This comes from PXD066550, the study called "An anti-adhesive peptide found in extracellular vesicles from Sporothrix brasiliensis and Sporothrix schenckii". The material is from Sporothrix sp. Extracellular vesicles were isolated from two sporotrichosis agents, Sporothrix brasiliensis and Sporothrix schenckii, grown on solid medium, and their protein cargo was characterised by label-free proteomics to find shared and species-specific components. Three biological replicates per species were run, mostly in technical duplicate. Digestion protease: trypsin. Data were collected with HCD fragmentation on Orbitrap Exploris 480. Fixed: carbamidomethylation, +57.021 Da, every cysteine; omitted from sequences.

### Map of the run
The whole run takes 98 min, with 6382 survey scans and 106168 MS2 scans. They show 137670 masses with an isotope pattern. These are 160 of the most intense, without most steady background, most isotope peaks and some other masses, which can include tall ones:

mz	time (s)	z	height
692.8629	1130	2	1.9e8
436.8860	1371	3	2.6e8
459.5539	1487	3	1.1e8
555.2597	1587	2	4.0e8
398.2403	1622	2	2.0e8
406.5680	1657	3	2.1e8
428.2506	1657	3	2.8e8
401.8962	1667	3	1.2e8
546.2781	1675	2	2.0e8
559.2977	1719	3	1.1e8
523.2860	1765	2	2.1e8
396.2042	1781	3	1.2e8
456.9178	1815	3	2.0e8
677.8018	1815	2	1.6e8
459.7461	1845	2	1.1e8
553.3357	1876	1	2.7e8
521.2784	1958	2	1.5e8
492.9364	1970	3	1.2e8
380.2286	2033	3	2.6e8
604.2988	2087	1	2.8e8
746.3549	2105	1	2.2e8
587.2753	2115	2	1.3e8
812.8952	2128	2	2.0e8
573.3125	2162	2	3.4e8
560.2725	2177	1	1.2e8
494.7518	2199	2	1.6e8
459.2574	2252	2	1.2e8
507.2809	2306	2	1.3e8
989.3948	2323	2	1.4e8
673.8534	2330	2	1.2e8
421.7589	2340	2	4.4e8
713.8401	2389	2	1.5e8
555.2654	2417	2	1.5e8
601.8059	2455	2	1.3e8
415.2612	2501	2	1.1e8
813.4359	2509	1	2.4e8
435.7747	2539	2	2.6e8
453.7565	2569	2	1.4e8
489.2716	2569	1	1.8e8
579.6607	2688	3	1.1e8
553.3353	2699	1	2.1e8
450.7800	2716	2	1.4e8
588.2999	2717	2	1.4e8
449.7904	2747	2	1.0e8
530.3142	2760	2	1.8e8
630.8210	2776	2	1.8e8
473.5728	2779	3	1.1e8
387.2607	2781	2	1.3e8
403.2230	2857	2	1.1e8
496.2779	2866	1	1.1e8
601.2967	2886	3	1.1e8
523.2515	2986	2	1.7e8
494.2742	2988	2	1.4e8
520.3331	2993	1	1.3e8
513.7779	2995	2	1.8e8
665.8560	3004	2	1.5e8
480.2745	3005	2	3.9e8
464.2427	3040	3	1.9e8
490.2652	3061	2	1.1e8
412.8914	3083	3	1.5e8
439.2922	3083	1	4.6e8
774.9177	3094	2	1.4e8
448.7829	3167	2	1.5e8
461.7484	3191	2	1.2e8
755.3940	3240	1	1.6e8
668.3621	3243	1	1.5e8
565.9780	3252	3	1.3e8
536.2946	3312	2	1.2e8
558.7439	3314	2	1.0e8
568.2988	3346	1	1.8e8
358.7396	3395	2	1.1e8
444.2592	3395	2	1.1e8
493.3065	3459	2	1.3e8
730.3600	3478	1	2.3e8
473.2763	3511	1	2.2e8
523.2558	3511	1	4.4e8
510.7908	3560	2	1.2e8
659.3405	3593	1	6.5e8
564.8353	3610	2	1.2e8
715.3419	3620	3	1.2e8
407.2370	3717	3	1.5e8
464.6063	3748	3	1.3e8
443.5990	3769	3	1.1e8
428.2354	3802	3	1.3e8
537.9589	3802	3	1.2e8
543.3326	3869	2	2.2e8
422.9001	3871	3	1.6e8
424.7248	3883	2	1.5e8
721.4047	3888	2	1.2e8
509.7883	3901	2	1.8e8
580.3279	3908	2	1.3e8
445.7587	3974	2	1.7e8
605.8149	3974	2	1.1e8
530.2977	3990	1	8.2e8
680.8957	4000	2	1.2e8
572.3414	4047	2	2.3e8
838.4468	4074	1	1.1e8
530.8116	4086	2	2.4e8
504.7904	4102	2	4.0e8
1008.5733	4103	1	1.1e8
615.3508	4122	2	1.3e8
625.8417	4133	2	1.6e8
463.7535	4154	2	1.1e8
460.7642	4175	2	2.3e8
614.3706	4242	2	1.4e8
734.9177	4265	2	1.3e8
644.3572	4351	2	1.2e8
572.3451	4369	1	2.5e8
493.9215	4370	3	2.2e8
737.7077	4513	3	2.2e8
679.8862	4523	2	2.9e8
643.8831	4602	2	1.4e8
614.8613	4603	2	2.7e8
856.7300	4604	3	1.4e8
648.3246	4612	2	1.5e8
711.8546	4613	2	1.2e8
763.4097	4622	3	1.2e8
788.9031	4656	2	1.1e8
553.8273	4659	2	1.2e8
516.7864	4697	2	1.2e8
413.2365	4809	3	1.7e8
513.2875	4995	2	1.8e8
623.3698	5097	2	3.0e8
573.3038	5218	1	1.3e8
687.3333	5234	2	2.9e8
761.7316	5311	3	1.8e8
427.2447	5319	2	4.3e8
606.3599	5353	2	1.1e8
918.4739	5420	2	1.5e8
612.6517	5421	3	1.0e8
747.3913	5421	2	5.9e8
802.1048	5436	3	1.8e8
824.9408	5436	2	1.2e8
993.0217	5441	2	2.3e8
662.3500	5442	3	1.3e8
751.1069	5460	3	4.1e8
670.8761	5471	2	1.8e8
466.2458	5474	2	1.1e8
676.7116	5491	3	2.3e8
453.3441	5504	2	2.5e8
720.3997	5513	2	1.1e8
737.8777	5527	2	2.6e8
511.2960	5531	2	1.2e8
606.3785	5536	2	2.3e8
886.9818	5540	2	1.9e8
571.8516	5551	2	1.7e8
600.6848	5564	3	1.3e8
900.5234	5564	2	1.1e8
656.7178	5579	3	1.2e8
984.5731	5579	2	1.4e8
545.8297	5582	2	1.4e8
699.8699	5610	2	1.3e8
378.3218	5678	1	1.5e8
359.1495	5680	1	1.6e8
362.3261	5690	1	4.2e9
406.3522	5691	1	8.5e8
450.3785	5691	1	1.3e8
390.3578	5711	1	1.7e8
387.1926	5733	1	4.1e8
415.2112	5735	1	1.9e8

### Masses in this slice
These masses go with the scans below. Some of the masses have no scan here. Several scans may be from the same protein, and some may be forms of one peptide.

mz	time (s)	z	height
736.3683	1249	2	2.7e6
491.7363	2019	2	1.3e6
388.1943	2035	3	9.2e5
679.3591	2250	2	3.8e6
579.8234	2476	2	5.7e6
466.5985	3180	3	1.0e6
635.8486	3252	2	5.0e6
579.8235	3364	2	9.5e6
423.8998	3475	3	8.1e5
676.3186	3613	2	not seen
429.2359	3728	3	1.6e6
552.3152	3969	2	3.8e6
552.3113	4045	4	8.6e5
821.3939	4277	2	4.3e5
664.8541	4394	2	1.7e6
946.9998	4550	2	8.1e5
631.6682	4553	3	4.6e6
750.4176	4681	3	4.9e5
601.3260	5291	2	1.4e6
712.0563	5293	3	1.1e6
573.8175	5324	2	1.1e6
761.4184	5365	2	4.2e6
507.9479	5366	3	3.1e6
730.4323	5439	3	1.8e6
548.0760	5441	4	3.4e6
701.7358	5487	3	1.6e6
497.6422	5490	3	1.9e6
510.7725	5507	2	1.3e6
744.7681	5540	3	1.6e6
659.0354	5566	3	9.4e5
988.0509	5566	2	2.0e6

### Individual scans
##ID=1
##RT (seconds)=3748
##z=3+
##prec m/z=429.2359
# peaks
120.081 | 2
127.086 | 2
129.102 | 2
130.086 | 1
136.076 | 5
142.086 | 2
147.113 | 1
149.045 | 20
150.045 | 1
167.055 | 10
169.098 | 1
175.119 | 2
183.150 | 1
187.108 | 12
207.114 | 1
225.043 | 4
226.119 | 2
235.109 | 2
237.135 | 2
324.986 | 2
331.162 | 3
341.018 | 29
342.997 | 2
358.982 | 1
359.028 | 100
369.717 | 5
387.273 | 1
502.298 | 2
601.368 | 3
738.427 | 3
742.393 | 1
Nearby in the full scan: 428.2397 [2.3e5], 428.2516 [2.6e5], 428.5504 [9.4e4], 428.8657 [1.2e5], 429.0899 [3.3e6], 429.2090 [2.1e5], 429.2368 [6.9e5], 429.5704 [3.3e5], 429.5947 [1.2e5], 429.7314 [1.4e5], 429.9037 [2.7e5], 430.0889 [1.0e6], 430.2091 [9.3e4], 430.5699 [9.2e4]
Rank 1: DVYAVHVDLVR [90%]
Marked peaks: immonium Y at 136.076; y1 at 175.119; a2 at 187.108; y6^2+ at 369.717; y3 at 387.273; y4 at 502.298; y5 at 601.368; y6 at 738.427

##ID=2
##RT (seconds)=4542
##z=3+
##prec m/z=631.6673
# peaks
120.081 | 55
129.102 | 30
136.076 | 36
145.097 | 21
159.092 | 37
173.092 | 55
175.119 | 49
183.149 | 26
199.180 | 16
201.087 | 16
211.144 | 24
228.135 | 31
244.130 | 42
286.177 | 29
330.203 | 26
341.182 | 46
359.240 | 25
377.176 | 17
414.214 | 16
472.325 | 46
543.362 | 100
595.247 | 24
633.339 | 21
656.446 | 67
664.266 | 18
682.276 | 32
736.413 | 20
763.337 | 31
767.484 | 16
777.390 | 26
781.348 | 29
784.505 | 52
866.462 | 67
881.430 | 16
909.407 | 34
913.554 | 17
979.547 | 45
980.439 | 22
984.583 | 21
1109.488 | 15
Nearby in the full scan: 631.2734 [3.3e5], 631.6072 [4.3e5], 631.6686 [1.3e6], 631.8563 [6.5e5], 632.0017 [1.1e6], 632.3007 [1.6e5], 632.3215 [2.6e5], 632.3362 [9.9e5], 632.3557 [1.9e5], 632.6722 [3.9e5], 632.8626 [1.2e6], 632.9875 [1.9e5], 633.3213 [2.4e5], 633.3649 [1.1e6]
Rank 1: DDVHQSVQAEQLALALR [99%]
Marked peaks: AE-28 internal at 173.092; y1 at 175.119; AE internal at 201.087; VQ internal at 228.135; y3 at 359.240; y4 at 472.325; y5 at 543.362; b5 at 595.247; y6 at 656.446; b6-18 at 664.266; b6 at 682.276; b7-18 at 763.337; y7-17 at 767.484; b7 at 781.348; y7 at 784.505; b8 at 909.407; y8 at 913.554; b9 at 980.439; y9 at 984.583; b10 at 1109.488

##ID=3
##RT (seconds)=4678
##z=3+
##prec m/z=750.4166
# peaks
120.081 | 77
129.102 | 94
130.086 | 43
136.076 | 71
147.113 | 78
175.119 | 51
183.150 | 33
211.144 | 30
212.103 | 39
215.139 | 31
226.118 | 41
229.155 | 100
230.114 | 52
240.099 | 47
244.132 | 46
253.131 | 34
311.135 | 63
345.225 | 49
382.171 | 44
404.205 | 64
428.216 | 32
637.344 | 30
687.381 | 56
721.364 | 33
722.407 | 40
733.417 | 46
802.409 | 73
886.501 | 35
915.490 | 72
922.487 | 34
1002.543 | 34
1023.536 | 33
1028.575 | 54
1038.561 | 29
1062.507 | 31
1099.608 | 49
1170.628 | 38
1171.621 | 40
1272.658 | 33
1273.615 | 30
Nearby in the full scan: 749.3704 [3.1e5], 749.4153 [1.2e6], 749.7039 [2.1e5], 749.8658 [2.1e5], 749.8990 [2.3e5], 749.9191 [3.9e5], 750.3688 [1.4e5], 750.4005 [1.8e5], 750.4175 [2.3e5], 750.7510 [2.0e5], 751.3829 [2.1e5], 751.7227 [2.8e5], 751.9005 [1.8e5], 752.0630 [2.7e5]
Rank 1: none found

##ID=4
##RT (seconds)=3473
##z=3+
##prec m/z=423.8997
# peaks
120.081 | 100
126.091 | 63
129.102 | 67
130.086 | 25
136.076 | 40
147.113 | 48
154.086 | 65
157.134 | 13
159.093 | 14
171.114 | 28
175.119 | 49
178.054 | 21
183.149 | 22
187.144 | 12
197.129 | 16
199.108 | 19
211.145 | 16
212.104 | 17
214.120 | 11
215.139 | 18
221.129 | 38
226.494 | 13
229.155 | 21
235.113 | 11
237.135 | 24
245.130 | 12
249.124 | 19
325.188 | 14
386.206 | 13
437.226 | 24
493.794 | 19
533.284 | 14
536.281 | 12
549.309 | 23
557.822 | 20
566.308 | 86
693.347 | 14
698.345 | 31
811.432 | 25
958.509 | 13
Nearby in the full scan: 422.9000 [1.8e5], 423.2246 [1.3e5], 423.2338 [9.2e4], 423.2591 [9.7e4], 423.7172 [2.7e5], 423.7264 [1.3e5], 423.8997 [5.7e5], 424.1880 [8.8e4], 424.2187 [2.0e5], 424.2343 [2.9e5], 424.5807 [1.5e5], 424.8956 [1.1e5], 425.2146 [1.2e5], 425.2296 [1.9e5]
Rank 1: IPTFLADHVEK [99%]
Marked peaks: immonium F at 120.081; y1-18 at 129.102; y1-17 at 130.086; y1 at 147.113; a2 at 183.149; b2 at 211.145; y10^3+ at 386.206; y6 at 698.345; y7 at 811.432; y8 at 958.509

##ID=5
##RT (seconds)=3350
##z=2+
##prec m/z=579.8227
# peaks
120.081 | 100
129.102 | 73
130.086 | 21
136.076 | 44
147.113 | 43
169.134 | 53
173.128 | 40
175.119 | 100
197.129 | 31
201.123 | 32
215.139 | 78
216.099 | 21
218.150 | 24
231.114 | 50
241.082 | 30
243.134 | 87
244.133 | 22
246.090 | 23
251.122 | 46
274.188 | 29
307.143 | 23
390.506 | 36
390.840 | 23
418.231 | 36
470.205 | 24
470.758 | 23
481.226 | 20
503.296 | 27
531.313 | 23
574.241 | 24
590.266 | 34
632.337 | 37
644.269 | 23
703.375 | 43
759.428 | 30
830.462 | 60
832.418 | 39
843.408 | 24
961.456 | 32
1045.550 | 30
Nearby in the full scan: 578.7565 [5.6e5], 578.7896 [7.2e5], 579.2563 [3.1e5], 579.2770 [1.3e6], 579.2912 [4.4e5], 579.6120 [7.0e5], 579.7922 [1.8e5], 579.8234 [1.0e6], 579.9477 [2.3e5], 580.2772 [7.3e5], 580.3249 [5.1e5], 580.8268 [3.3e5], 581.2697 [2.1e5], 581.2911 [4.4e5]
Rank 1: ISQADLLAEAK [99%]
Marked peaks: y1-18 at 129.102; y1-17 at 130.086; y1 at 147.113; a2 at 173.128; b2 at 201.123; y2 at 218.150; y4 at 418.231; y9-18^2+ at 470.758; y5 at 531.313; y7 at 759.428; y8 at 830.462; y10 at 1045.550

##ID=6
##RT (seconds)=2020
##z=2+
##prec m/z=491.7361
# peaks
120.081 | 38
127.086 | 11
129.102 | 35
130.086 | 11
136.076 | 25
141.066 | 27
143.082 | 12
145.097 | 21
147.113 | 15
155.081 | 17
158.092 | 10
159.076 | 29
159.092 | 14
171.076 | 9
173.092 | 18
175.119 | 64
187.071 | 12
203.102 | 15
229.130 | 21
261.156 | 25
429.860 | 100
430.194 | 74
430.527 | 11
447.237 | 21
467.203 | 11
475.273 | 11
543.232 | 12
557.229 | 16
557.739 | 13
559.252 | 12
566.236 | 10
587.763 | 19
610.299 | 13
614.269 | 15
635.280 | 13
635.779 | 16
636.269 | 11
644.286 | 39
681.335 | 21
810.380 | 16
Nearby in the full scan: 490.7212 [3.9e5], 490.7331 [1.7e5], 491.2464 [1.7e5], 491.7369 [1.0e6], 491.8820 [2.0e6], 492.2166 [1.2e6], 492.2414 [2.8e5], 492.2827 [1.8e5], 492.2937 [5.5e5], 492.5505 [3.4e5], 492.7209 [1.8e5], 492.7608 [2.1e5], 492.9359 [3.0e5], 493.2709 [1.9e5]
Rank 1: ATEAYWGGK [99%]
Marked peaks: y1-18 at 129.102; y1-17 at 130.086; immonium Y at 136.076; a2 at 145.097; y1 at 147.113; b2-18 at 155.081; immonium W at 159.092; b2 at 173.092; y3 at 261.156; y4 at 447.237; y5 at 610.299; y6 at 681.335; y7 at 810.380

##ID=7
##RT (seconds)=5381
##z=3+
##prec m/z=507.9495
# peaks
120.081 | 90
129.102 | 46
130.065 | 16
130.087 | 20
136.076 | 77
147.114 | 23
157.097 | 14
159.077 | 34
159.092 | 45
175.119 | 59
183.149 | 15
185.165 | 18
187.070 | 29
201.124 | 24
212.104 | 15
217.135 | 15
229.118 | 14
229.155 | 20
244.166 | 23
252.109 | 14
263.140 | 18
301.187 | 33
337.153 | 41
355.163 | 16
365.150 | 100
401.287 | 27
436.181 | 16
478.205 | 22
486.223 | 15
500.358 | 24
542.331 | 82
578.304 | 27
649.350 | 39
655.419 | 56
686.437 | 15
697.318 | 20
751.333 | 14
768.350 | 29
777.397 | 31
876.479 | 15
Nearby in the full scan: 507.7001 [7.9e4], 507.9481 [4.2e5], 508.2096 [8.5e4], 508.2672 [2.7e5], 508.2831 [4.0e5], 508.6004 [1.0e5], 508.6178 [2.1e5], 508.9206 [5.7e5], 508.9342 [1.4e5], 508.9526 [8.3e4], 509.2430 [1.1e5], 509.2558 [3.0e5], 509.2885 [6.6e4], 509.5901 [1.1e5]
Rank 1: NPEQLDAVIGALGPK [99%]
Marked peaks: y1-18 at 129.102; y1-17 at 130.087; y1 at 147.114; b2 at 212.104; y2 at 244.166; y3 at 301.187; PEQ-18 internal at 337.153; PEQ internal at 355.163; EQLD internal at 486.223; y6 at 542.331; y7 at 655.419; b6 at 697.318; b7-17 at 751.333; b7 at 768.350

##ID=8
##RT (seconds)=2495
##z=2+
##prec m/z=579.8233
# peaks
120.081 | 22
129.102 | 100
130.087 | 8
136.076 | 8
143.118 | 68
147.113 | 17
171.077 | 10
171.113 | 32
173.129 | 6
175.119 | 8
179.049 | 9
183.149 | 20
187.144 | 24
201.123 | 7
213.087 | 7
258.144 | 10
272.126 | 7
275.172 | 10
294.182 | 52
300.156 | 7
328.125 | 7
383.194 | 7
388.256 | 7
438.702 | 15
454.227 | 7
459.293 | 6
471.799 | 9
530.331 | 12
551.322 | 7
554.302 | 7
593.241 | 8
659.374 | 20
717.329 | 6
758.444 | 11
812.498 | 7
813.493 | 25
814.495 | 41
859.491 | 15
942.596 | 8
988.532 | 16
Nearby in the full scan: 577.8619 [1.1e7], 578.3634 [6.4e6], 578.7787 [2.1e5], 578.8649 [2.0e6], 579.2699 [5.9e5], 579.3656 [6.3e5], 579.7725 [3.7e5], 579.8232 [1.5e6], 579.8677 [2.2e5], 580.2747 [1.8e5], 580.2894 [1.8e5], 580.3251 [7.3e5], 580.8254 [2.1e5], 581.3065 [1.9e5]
Rank 1: AVETVEAAIQK [99%]
Marked peaks: y1-18 at 129.102; y1-17 at 130.087; a2 at 143.118; y1 at 147.113; b2 at 171.113; y2-17 at 258.144; EAA internal at 272.126; y2 at 275.172; b3 at 300.156; b4-18 at 383.194; y3 at 388.256; y4 at 459.293; y5 at 530.331; y6 at 659.374; y7 at 758.444; y8 at 859.491; y9 at 988.532

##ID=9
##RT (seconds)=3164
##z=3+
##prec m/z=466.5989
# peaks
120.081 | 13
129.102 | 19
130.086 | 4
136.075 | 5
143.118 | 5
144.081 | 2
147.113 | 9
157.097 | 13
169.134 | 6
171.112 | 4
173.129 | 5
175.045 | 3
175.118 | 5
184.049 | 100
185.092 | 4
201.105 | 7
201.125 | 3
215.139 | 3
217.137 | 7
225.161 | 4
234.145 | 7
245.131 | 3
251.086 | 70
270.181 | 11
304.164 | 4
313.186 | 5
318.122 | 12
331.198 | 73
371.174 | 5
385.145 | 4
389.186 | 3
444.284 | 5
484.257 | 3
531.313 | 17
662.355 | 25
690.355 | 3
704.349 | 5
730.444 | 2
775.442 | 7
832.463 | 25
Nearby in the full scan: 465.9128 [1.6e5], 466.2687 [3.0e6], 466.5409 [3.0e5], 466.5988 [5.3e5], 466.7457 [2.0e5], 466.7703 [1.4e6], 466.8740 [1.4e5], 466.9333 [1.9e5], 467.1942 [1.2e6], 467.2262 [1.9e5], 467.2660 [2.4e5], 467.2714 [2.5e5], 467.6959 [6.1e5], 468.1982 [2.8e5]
Rank 1: KIPTFLADHVEK [60%]
Marked peaks: immonium F at 120.081; y1-18 at 129.102; y1-17 at 130.086; y1 at 147.113; b2-17 at 225.161
Likely interfering peptide: VGLMSIPSK/2 at m/z 466.27, with b2 at 157.097; y2 at 234.145; b3 at 270.181; y3 at 331.198; y4 at 444.284; y5 at 531.313; y6 at 662.355; y7 at 775.442; y8 at 832.463

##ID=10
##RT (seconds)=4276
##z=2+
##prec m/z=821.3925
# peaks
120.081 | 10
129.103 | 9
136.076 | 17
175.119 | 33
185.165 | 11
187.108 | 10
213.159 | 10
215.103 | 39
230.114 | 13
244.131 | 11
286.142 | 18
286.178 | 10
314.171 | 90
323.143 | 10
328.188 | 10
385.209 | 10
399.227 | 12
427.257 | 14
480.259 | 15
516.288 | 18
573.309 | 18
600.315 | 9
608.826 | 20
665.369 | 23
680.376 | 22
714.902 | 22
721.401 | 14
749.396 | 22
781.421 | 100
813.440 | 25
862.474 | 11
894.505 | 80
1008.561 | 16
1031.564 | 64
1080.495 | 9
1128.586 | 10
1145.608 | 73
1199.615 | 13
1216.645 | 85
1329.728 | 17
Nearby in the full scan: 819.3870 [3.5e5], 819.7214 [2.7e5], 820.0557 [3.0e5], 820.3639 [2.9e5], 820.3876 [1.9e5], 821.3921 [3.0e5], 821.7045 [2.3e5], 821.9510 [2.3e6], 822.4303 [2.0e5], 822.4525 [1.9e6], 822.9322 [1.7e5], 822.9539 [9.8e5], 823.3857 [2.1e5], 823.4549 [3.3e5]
Rank 1: AVDLYGDNIEVDYR [90%]
Marked peaks: immonium Y at 136.076; y1 at 175.119; b3 at 286.142; b4 at 399.227; y9 at 1080.495

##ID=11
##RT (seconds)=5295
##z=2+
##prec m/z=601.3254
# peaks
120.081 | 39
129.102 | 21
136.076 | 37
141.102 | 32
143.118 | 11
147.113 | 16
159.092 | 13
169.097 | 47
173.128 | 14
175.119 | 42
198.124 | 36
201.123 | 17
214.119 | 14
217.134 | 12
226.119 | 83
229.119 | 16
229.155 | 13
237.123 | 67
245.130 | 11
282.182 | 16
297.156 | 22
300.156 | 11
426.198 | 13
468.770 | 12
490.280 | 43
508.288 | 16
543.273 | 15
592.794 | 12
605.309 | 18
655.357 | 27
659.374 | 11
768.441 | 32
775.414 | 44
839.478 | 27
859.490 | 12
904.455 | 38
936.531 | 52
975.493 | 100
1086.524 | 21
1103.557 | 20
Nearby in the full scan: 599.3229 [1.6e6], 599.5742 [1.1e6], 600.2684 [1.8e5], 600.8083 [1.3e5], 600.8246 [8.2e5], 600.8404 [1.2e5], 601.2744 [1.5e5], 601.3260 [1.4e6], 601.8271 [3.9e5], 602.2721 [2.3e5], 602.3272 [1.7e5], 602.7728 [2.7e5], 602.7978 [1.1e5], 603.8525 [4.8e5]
Rank 1: TYPALFGLYR at M+1 [90%]
Marked peaks: immonium F at 120.081; immonium Y at 136.076; y1 at 175.119; a2 at 237.123; PAL internal at 282.182; y8^2+ at 468.770; y4-18 at 490.280; y4 at 508.288; y5 at 655.357; y6 at 768.441; y7 at 839.478; y8 at 936.531

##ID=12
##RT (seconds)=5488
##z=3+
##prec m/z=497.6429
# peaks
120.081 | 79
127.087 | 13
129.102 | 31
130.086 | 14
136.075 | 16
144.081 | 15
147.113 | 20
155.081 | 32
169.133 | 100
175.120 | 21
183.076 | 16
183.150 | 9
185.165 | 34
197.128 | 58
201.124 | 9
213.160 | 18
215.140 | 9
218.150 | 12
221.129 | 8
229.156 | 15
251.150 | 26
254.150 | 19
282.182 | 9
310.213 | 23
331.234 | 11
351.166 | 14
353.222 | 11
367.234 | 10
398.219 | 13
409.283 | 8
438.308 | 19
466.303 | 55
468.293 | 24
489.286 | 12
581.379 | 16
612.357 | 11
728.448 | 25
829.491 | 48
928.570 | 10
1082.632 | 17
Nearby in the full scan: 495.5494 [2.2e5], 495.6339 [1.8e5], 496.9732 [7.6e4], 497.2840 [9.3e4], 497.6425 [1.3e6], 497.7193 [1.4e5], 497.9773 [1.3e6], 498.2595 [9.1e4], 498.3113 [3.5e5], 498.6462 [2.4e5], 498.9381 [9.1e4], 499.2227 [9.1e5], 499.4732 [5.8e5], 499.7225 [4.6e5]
Rank 1: PVLVGPVTFLHLAK [99%]
Marked peaks: immonium F at 120.081; GP-28 internal at 127.087; y1-18 at 129.102; y1-17 at 130.086; y1 at 147.113; GP internal at 155.081; a2 at 169.133; VL-28 internal at 185.165; b2 at 197.128; y2-17 at 201.124; VL internal at 213.160; y2 at 218.150; LH internal at 251.150; VGP internal at 254.150; b3 at 310.213; y3 at 331.234; LVGP internal at 367.234; FLH internal at 398.219; b4 at 409.283; a5 at 438.308; b5 at 466.303; y4 at 468.293; y5 at 581.379; y6 at 728.448; y7 at 829.491; y8 at 928.570; y10 at 1082.632

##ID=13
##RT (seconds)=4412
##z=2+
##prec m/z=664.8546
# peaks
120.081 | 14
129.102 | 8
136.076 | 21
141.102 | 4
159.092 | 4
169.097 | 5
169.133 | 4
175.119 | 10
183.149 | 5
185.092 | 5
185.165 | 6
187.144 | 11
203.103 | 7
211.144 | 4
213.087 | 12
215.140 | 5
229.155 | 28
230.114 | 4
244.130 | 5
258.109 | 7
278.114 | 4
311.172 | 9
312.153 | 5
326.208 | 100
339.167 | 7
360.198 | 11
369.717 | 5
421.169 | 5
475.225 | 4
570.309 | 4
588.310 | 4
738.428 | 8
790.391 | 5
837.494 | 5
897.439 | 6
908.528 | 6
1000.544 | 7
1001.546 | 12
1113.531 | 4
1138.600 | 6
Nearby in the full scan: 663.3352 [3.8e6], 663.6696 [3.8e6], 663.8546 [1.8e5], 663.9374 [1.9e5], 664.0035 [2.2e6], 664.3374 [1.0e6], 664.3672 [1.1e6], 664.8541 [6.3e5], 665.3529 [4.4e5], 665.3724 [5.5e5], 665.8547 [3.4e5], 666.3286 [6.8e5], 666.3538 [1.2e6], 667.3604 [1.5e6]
Against scan 1, the neutral mass is about 43.01 Da heavier. The peaks in common include scan 1's y1, y6 and y6^2+.
Rank 1: [Carbamyl]-DVYAVHVDLVR [55%]
Marked peaks: immonium Y at 136.076; y1 at 175.119; a2 at 230.114; b2 at 258.109; y6^2+ at 369.717; b3 at 421.169; y6 at 738.428; y7 at 837.494; y8 at 908.528

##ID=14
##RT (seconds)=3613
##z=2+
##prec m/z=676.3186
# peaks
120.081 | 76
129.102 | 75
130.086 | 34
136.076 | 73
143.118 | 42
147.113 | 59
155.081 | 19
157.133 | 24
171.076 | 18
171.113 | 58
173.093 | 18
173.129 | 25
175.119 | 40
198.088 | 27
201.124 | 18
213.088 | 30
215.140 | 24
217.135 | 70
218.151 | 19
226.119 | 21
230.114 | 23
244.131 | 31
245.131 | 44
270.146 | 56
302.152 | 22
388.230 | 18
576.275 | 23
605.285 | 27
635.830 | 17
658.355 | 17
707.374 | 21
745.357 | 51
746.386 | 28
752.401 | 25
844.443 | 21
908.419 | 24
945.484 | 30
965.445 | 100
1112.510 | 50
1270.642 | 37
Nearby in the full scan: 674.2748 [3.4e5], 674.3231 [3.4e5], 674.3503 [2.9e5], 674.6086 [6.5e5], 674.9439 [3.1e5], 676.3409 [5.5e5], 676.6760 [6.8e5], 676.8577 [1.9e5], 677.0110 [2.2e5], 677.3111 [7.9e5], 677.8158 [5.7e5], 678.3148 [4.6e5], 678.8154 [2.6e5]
Rank 1: no confident match

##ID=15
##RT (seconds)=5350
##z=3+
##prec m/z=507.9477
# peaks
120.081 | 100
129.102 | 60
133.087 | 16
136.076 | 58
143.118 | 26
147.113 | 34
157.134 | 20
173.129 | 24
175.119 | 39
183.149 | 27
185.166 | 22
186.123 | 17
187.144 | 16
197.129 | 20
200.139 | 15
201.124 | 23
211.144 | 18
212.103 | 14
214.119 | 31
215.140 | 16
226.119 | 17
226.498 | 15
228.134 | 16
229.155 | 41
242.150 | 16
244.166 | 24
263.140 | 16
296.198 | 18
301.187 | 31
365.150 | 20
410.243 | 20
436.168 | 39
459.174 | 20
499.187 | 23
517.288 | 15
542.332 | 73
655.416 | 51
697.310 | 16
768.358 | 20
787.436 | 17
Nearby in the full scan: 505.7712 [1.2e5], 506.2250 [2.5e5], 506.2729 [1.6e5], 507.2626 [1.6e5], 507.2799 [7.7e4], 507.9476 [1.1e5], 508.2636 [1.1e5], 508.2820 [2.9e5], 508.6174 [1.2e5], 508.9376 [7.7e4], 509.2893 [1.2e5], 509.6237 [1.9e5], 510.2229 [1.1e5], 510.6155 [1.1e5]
The same precursor as scan 7. The peaks in common include scan 7's b2, b6, b7, y1, y2, y3, y6 and y7.
Rank 1: NPEQLDAVIGALGPK [99%]
Marked peaks: y1-18 at 129.102; y1 at 147.113; b2 at 212.103; IGA internal at 242.150; y2 at 244.166; y3 at 301.187; y6 at 542.332; y7 at 655.416; b6 at 697.310; b7 at 768.358

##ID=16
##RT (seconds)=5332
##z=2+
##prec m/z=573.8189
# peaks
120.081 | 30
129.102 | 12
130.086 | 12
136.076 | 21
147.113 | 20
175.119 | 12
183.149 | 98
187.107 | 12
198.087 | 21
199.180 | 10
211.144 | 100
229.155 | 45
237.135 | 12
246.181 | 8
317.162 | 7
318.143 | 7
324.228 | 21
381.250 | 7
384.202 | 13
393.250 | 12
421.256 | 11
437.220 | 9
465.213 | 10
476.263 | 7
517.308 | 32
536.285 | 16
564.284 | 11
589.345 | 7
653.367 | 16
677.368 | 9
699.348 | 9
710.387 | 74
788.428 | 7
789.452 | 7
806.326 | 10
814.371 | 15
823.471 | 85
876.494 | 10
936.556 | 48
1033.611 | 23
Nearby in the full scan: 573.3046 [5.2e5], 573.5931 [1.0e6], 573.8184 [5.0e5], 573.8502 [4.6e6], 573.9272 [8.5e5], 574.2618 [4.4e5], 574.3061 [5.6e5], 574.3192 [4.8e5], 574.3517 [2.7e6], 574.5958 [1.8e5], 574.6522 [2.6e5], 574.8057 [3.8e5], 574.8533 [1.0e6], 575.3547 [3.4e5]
Rank 1: [Carbamyl]-VQSSILGFPR [90%]
Marked peaks: immonium F at 120.081; y1 at 175.119; y4 at 476.263; y5 at 589.345; b6-18 at 653.367; b7-18 at 710.387; y8 at 876.494

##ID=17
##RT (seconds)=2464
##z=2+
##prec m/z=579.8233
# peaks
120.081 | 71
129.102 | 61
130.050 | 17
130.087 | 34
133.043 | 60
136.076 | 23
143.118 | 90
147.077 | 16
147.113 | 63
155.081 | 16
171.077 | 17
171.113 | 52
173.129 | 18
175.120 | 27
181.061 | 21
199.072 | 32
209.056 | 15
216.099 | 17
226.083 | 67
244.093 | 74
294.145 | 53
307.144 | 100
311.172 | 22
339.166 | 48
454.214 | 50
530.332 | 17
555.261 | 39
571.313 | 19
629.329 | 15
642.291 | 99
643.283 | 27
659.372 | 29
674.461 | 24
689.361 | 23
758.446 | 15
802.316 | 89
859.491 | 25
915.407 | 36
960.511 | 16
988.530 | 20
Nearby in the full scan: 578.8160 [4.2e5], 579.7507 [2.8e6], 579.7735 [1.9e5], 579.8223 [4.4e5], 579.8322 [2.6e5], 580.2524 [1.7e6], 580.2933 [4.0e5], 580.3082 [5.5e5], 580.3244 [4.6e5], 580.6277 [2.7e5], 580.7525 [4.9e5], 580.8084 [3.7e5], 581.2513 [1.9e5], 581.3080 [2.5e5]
The same precursor as scan 8. Shared peaks include scan 8's b2, y1, y5, y6, y7, y8 and y9.
Rank 1: AVETVEAAIQK [99%]
Marked peaks: y1-18 at 129.102; y1-17 at 130.087; a2 at 143.118; y1 at 147.113; b2 at 171.113; y5 at 530.332; parent-17^2+ at 571.313; y6 at 659.372; y7 at 758.446; y8 at 859.491; y9 at 988.530

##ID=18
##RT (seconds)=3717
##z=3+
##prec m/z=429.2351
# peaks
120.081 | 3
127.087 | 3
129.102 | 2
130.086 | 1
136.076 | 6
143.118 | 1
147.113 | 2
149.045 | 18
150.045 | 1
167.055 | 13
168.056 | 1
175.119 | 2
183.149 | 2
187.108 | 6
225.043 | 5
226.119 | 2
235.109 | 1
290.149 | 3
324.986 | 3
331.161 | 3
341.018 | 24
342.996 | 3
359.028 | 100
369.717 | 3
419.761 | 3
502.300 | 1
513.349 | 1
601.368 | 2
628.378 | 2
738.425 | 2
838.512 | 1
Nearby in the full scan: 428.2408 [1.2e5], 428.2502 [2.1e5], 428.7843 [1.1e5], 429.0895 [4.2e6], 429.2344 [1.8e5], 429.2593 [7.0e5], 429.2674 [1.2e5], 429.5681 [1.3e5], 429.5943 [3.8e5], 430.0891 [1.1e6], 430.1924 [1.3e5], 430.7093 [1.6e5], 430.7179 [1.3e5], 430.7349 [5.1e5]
Same precursor as scan 1. Shared peaks include scan 1's y1, y4, y5, y6 and y6^2+.
Rank 1: DVYAVHVDLVR [90%]
Marked peaks: immonium Y at 136.076; y1 at 175.119; a2 at 187.108; y6^2+ at 369.717; y4 at 502.300; y5 at 601.368; y6 at 738.425

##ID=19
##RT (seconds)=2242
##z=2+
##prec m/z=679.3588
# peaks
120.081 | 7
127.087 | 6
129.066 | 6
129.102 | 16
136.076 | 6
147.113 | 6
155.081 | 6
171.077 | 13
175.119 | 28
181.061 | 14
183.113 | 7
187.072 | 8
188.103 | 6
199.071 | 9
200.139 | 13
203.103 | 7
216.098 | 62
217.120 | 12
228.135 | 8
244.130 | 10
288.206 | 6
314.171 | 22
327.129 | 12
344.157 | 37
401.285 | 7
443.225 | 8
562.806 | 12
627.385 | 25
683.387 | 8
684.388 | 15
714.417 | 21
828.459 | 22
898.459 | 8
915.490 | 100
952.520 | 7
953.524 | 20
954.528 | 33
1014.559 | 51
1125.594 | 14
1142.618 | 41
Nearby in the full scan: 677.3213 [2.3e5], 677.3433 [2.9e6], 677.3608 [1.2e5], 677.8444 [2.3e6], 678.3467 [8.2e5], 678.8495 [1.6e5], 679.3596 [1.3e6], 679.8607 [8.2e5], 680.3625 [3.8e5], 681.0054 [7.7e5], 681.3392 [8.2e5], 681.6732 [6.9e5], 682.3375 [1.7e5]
Rank 1: SQQVSNSPELIR [99%]
Marked peaks: y1 at 175.119; a2 at 188.103; b2-17 at 199.071; QV-28 internal at 200.139; b2 at 216.098; QV internal at 228.135; y2 at 288.206; b3-17 at 327.129; b3 at 344.157; y3 at 401.285; b4 at 443.225; y10-18^2+ at 562.806; y5 at 627.385; y6 at 714.417; y7 at 828.459; y8-17 at 898.459; y8 at 915.490; y9 at 1014.559; y10-17 at 1125.594; y10 at 1142.618

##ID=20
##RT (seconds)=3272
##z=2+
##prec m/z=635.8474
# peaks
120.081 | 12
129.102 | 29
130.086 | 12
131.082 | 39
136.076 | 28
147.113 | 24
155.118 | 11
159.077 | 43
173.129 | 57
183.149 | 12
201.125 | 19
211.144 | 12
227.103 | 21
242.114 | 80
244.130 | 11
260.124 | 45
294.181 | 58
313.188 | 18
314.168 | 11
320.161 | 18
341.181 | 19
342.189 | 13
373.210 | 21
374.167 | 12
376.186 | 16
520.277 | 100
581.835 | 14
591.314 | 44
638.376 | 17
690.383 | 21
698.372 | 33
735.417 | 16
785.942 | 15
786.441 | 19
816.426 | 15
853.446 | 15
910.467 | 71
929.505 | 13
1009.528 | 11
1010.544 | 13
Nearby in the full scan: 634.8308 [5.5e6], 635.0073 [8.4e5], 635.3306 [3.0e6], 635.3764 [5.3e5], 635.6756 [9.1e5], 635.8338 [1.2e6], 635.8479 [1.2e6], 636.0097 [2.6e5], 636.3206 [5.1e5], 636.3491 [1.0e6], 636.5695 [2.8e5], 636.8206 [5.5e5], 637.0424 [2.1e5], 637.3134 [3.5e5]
Rank 1: IGTTSIPLDPEK [90%]
Marked peaks: y1-18 at 129.102; y1-17 at 130.086; y1 at 147.113; y6-17^2+ at 341.181; b4 at 373.210; y6 at 698.372
Likely interfering peptide: SATVGYVAPEFK/2 at m/z 634.83, with b2 at 159.077; b3 at 260.124; y2 at 294.181; y4 at 520.277; y5 at 591.314; y6 at 690.383; y7 at 853.446; y8 at 910.467

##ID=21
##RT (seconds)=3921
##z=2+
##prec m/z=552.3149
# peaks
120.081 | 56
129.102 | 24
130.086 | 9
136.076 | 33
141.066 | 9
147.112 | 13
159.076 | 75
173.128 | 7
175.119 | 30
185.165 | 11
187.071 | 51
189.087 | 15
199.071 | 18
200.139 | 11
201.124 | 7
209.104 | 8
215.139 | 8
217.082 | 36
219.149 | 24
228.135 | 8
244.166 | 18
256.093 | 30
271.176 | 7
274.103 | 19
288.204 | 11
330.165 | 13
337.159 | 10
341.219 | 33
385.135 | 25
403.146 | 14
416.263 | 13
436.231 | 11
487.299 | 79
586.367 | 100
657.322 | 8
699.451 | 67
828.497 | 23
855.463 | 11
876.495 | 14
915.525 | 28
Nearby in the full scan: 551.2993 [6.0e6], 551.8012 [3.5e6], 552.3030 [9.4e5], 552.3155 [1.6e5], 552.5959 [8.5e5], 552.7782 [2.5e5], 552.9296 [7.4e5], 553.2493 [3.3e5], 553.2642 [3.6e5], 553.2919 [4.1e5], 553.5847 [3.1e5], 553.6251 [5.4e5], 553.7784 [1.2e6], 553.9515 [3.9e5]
Rank 1: VQSSILGFPR [40%]
Marked peaks: immonium F at 120.081; y1 at 175.119; a2 at 200.139; b2 at 228.135; y8 at 876.495

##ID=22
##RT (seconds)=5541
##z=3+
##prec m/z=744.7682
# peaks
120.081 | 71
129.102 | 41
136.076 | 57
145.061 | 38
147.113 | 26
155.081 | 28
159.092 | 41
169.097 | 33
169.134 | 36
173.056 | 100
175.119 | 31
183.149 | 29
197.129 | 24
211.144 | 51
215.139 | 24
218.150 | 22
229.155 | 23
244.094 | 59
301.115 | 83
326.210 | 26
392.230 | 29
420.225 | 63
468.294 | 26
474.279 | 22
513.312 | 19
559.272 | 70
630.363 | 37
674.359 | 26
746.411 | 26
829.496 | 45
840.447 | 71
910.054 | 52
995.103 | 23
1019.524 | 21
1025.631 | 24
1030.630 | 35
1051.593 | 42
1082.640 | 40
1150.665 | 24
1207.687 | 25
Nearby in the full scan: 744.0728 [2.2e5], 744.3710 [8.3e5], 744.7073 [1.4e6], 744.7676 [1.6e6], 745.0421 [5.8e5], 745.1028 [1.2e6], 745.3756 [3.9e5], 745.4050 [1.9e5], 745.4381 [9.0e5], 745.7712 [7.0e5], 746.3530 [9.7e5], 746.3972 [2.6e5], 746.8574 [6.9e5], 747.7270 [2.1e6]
Relative to scan 12, this peptide measures about 741.38 Da heavier. The peaks in common include scan 12's y1, y2, y4, y7 and y10. Shifted by that mass: that scan's b3 to 1051.593 (b10 here), b4 to 1150.665 (b11 here), b5 to 1207.687 (b12 here).
Rank 1: [Carbamyl]-EAGIATRPVLVGPVTFLHLAK [90%]
Marked peaks: immonium F at 120.081; y1-18 at 129.102; a1 at 145.061; y1 at 147.113; GP internal at 155.081; PV-28 internal at 169.134; b1 at 173.056; PV internal at 197.129; y2 at 218.150; b2 at 244.094; b3 at 301.115; b8^2+ at 420.225; y4 at 468.294; y9^2+ at 513.312; y7 at 829.496; y17^2+ at 910.054; y19^2+ at 995.103; y9 at 1025.631; y20^2+ at 1030.630; b10 at 1051.593; y10 at 1082.640; b11 at 1150.665; b12 at 1207.687

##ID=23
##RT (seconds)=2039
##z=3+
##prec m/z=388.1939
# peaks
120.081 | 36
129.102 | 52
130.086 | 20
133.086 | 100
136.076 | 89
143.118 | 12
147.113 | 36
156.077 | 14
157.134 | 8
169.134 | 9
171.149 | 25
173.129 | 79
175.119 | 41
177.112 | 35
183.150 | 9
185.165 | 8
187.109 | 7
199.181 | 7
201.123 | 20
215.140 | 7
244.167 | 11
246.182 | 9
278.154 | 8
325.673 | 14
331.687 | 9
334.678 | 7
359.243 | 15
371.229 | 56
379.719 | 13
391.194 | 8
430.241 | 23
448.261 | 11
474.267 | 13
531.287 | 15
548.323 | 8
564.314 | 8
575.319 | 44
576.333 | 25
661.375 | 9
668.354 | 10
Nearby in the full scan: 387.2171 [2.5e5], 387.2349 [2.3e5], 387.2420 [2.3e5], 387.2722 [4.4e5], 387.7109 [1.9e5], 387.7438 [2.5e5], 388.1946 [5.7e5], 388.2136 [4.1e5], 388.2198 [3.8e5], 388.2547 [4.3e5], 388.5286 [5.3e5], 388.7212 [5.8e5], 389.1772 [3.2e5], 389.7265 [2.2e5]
Rank 1: YSIMHTPSAR [70%]
Marked peaks: immonium Y at 136.076; y1 at 175.119; y6-18^2+ at 325.673; y6^2+ at 334.678; y7-18^2+ at 391.194; y4 at 430.241; y5 at 531.287; y6 at 668.354

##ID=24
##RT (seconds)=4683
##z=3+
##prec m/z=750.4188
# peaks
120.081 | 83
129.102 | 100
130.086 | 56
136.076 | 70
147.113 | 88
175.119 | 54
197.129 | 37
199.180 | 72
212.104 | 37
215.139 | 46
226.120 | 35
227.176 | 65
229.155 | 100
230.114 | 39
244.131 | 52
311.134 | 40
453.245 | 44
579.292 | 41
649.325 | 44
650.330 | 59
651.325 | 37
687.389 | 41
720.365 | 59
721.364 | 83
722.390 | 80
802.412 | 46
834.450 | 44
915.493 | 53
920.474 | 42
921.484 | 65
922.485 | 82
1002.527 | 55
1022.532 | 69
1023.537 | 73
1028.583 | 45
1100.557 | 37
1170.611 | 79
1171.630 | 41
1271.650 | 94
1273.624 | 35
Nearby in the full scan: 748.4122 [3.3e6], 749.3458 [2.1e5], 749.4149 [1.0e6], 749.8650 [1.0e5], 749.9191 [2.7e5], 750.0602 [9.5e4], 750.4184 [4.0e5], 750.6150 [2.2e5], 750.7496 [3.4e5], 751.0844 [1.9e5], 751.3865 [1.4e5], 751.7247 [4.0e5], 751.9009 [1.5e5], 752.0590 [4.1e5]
Rank 1: unidentified

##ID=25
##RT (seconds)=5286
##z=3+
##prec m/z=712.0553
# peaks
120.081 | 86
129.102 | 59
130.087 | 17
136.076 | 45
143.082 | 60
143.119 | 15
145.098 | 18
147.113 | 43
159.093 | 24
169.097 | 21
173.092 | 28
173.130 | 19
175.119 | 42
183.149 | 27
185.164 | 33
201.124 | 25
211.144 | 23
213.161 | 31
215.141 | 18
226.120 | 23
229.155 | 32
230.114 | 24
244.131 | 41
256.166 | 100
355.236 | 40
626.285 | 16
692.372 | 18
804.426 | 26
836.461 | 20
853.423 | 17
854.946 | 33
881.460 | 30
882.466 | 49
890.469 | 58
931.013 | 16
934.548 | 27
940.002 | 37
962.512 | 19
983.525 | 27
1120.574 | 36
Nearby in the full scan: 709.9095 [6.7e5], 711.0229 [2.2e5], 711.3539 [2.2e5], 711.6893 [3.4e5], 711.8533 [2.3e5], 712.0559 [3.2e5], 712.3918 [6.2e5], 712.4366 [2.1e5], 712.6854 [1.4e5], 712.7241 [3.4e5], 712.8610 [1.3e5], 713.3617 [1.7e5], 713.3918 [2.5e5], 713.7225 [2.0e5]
Rank 1: [Carbamyl]-VIVATSSSLLHTPHTLASEK [40%]
Marked peaks: y1-18 at 129.102; y1-17 at 130.087; b1 at 143.082; y1 at 147.113; y3-18^2+ at 173.092; SL-28 internal at 173.130; IV-28 internal at 185.164; SL internal at 201.124; IV internal at 213.161; TL internal at 215.141; b2 at 256.166; b3 at 355.236; y15^2+ at 804.426; y16^2+ at 854.946; y17-18^2+ at 881.460; y8 at 882.466; y17^2+ at 890.469; y18^2+ at 940.002; y9 at 983.525; y10 at 1120.574

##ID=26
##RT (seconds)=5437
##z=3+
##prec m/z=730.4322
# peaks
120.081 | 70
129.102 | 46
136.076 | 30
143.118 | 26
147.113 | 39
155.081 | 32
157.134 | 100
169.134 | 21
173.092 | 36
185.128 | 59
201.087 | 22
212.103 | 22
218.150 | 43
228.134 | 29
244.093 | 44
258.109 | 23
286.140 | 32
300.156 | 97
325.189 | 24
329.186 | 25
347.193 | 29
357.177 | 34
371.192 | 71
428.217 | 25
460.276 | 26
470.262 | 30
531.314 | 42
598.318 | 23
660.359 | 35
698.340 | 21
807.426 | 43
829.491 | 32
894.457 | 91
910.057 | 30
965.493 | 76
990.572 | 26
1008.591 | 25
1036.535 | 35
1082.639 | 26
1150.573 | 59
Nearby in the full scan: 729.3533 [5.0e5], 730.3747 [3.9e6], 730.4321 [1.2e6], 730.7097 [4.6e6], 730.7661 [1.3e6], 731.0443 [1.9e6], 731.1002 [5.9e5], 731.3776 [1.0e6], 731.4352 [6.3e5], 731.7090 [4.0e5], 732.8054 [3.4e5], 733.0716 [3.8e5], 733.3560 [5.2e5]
Compared with scan 22, the neutral mass is about 43.01 Da lighter. Recurring here: that scan's y1, y2, y7, y10 and y17^2+. Moved by the same mass: that scan's b2 to 201.087, b3 to 258.109, b10 to 1008.591.
Rank 1: EAGIATRPVLVGPVTFLHLAK [90%]
Marked peaks: immonium F at 120.081; y1-18 at 129.102; y1 at 147.113; a2 at 173.092; b2 at 201.087; y2 at 218.150; b3 at 258.109; b4 at 371.192; y7 at 829.491; y17^2+ at 910.057; b10-18 at 990.572; b10 at 1008.591; y10 at 1082.639

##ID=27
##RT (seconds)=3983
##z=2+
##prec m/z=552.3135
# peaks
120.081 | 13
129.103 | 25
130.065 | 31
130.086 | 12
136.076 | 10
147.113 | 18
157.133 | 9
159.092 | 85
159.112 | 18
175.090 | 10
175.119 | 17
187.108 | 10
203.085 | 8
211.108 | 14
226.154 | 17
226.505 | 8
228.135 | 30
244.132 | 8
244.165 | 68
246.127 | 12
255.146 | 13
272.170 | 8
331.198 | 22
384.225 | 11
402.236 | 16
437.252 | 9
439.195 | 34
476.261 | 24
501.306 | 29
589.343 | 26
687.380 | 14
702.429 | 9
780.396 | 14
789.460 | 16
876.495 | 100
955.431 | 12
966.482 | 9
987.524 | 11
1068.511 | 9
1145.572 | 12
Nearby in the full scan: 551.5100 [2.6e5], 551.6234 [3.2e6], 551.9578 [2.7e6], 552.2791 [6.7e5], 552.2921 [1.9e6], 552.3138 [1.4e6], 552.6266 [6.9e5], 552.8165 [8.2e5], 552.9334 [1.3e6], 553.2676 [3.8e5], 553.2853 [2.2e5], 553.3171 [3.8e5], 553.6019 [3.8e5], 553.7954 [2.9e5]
Relative to scan 16, the neutral mass is about 43.01 Da lighter. Shared peaks include that scan's y1, y4, y5 and y8.
Rank 1: VQSSILGFPR [99%]
Marked peaks: immonium F at 120.081; y1 at 175.119; b2-17 at 211.108; b2 at 228.135; y2-17 at 255.146; y2 at 272.170; y4 at 476.261; y5 at 589.343; y6 at 702.429; y7 at 789.460; y8 at 876.495; y9-17 at 987.524

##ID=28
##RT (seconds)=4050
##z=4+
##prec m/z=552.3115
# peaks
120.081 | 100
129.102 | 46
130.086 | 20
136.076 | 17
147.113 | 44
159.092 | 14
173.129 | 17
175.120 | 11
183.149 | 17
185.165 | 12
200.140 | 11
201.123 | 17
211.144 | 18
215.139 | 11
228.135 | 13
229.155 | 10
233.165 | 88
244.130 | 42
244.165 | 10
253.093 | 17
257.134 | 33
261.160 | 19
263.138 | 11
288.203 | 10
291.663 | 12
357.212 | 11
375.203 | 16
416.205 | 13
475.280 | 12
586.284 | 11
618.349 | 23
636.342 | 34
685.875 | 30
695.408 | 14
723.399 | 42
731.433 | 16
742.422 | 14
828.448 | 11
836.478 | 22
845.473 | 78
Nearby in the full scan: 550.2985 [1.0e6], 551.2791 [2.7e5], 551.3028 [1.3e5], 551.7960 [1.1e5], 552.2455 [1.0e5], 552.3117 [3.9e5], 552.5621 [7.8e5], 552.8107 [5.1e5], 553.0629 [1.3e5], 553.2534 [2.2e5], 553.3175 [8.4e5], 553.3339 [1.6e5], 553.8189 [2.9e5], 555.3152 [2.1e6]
Rank 1: CVRPPIIVGDISRPAPMTVK [90%]
Marked peaks: y1-18 at 129.102; y1-17 at 130.086; y1 at 147.113; y2-17 at 229.155; b4^2+ at 257.134; b3 at 416.205; y12^2+ at 636.342; y13^2+ at 685.875; b6 at 723.399; y14^2+ at 742.422; b7 at 836.478

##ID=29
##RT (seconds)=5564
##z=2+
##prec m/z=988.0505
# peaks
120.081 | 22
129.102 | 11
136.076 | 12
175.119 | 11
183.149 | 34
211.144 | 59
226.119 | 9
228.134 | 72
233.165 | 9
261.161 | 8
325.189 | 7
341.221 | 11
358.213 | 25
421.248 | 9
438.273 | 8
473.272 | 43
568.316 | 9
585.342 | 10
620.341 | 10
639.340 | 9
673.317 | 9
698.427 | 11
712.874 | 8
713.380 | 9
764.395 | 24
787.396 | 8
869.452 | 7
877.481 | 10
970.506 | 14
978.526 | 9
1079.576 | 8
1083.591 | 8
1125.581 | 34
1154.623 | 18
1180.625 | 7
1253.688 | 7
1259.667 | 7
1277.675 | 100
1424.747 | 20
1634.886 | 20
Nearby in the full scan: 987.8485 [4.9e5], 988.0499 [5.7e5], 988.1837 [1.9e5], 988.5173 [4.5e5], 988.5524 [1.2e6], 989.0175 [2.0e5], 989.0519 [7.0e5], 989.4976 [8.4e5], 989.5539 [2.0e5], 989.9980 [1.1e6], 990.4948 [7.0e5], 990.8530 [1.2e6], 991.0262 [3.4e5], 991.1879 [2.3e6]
Rank 1: LNLPLFPTTTIGSFPQTK [99%]
Marked peaks: immonium F at 120.081; y1-18 at 129.102; LP-28 internal at 183.149; LP internal at 211.144; PQ internal at 226.119; b2 at 228.134; LF-28 internal at 233.165; LF internal at 261.161; NLP internal at 325.189; b3 at 341.221; y3-18 at 358.213; b4-17 at 421.248; b4 at 438.273; y4 at 473.272; y5 at 620.341; y12^2+ at 639.340; b6 at 698.427; y13^2+ at 712.874; y13^2+ isotope at 713.380; y7 at 764.395; y8 at 877.481; y9 at 978.526; y10 at 1079.576; y11 at 1180.625; y12-18 at 1259.667; y12 at 1277.675; y13 at 1424.747; y15 at 1634.886

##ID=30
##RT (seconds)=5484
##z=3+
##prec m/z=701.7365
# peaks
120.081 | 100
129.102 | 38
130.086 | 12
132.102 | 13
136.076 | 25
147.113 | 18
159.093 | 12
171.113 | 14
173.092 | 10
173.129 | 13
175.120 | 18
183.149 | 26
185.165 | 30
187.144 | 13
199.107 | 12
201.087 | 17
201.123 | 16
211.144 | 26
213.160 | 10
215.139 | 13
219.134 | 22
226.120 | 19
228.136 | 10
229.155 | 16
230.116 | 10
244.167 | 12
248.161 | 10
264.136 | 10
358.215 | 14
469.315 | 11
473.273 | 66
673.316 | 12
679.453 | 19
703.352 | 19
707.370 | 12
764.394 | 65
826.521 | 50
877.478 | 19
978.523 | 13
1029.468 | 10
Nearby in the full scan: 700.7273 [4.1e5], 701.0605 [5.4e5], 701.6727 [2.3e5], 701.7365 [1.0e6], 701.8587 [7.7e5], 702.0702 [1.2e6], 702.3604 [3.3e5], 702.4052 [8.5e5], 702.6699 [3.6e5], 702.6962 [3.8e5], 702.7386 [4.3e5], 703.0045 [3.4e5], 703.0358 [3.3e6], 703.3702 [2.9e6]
Against scan 29, this peptide measures about 128.10 Da heavier. The peaks in common include that scan's y4, y7, y8 and y9. Moved by the same mass: scan 29's b3 to 469.315 (b4 here), b6 to 826.521 (b7 here).
Rank 1: KLNLPLFPTTTIGSFPQTK [99%]
Marked peaks: immonium F at 120.081; y1-18 at 129.102; y1-17 at 130.086; y1 at 147.113; IG internal at 171.113; LP-28 internal at 183.149; TI-28 internal at 187.144; PT internal at 199.107; LP internal at 211.144; TI internal at 215.139; PQ internal at 226.120; y4-18^2+ at 228.136; QT internal at 230.116; y2 at 248.161; PLF internal at 358.215; b4 at 469.315; y4 at 473.273; b6 at 679.453; y6 at 707.370; y7 at 764.394; b7 at 826.521; y8 at 877.478; y9 at 978.523

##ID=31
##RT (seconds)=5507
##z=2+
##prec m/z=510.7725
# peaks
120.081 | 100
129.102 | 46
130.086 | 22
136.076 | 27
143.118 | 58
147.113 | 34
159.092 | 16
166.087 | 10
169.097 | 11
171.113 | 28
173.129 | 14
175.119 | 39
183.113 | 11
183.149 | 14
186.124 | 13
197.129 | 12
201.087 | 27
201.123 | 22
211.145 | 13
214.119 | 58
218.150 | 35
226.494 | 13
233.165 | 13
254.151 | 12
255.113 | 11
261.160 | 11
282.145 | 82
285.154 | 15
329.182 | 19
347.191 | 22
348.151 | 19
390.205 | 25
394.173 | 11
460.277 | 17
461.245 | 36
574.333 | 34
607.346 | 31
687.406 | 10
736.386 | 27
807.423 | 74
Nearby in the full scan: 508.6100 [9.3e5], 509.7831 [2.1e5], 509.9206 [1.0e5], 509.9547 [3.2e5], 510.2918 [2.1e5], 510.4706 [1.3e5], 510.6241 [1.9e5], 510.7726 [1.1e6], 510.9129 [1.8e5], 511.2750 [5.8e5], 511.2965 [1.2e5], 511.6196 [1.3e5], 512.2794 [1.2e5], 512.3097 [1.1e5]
Rank 1: [Carbamyl]-AVAEFLEAK [85%]
Marked peaks: immonium F at 120.081; y1-18 at 129.102; y1-17 at 130.086; VA-28 internal at 143.118; y1 at 147.113; VA internal at 171.113; a2 at 186.124; AE internal at 201.087; y2-17 at 201.123; b2 at 214.119; y2 at 218.150; FL-28 internal at 233.165; FL internal at 261.160; b3 at 285.154; y3-18 at 329.182; y3 at 347.191; EFL internal at 390.205; y4 at 460.277; y5 at 607.346; y6 at 736.386; y7 at 807.423

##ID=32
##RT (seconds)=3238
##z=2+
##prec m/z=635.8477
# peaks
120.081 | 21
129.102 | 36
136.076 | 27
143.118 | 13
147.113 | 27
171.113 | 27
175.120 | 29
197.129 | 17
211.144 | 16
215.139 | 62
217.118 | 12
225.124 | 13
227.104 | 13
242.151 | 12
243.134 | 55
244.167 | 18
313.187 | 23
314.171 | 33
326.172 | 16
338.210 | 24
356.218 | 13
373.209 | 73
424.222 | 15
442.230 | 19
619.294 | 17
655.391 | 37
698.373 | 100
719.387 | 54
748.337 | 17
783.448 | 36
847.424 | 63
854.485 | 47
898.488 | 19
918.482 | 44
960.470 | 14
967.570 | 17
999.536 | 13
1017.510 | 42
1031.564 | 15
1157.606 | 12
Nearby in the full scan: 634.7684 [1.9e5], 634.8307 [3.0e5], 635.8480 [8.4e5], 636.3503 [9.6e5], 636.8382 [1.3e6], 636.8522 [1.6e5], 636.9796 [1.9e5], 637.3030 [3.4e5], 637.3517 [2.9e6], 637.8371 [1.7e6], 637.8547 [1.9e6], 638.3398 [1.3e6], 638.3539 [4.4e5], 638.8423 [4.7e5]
The same precursor as scan 20. Recurring here: that scan's b4, y1 and y6.
Rank 1: IGTTSIPLDPEK [99%]
Marked peaks: y1-18 at 129.102; a2 at 143.118; y1 at 147.113; b2 at 171.113; a3 at 244.167; PLD internal at 326.172; b4 at 373.209; b5-18 at 442.230; y6 at 698.373; b9 at 898.488; y9 at 999.536; y11 at 1157.606

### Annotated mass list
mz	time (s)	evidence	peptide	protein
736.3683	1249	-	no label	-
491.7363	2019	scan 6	ATEAYWGGK	MET6
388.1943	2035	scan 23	YSIMHTPSAR (uncertain)	ACH1, if the peptide is right
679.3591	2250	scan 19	SQQVSNSPELIR	ACH1
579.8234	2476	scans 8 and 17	AVETVEAAIQK	a variant or close relative of MET6
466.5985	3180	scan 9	KIPTFLADHVEK (uncertain)	ACH1, if the peptide is right
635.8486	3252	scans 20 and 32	IGTTSIPLDPEK	ACH1
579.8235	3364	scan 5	ISQADLLAEAK	MET6
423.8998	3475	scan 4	IPTFLADHVEK	ACH1
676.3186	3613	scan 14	no label	-
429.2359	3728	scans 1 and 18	DVYAVHVDLVR	MET6
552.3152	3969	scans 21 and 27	VQSSILGFPR	MET6
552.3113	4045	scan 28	CVRPPIIVGDISRPAPMTVK	MET6
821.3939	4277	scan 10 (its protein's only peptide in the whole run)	AVDLYGDNIEVDYR	Glycosylphosphatidylinositol anchor biosynthesis (A0ABP0CE58) (rests on one peptide)
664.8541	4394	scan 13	[Carbamyl]-DVYAVHVDLVR (uncertain)	MET6, if the peptide is right
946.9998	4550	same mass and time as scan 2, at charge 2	DDVHQSVQAEQLALALR	MET6
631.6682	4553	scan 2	DDVHQSVQAEQLALALR	MET6
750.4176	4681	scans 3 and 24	no label	-
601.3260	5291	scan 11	TYPALFGLYR at M+1	ZWF1
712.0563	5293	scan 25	[Carbamyl]-VIVATSSSLLHTPHTLASEK (only a guess)	MET6, if the peptide is right
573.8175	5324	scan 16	[Carbamyl]-VQSSILGFPR	MET6
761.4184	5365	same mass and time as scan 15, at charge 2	NPEQLDAVIGALGPK	MET6
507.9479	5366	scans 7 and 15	NPEQLDAVIGALGPK	MET6
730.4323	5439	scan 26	EAGIATRPVLVGPVTFLHLAK	MET6
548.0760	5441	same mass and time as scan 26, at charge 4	EAGIATRPVLVGPVTFLHLAK	MET6
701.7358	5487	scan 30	KLNLPLFPTTTIGSFPQTK	MET6
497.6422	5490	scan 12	PVLVGPVTFLHLAK	MET6
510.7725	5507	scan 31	[Carbamyl]-AVAEFLEAK	MET6
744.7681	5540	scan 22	[Carbamyl]-EAGIATRPVLVGPVTFLHLAK	MET6
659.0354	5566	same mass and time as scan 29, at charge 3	LNLPLFPTTTIGSFPQTK	MET6
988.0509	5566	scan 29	LNLPLFPTTTIGSFPQTK	MET6

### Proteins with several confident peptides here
- Scans 1, 2, 5, 6, 7, 8, 12, 15, 16, 17, 18, 22, 26, 27, 28, 29, 30 and 31: 13 peptides of 5-methyltetrahydropteroyltriglutamate--homocysteine S-methyltransferase (MET6, A0ABP0AKT7, Sporothrix eucalyptigena) or of its close relatives. Scans 13, 21 and 25 may belong here too.
- Scans 4, 19, 20 and 32: 3 peptides of Acetyl-CoA hydrolase (ACH1, A0ABP0CTB5, Sporothrix eucalyptigena). These scans cover residues 49-59, 214-225 and 351-362 of its 525 residues. Scans 9 and 23 may belong here too.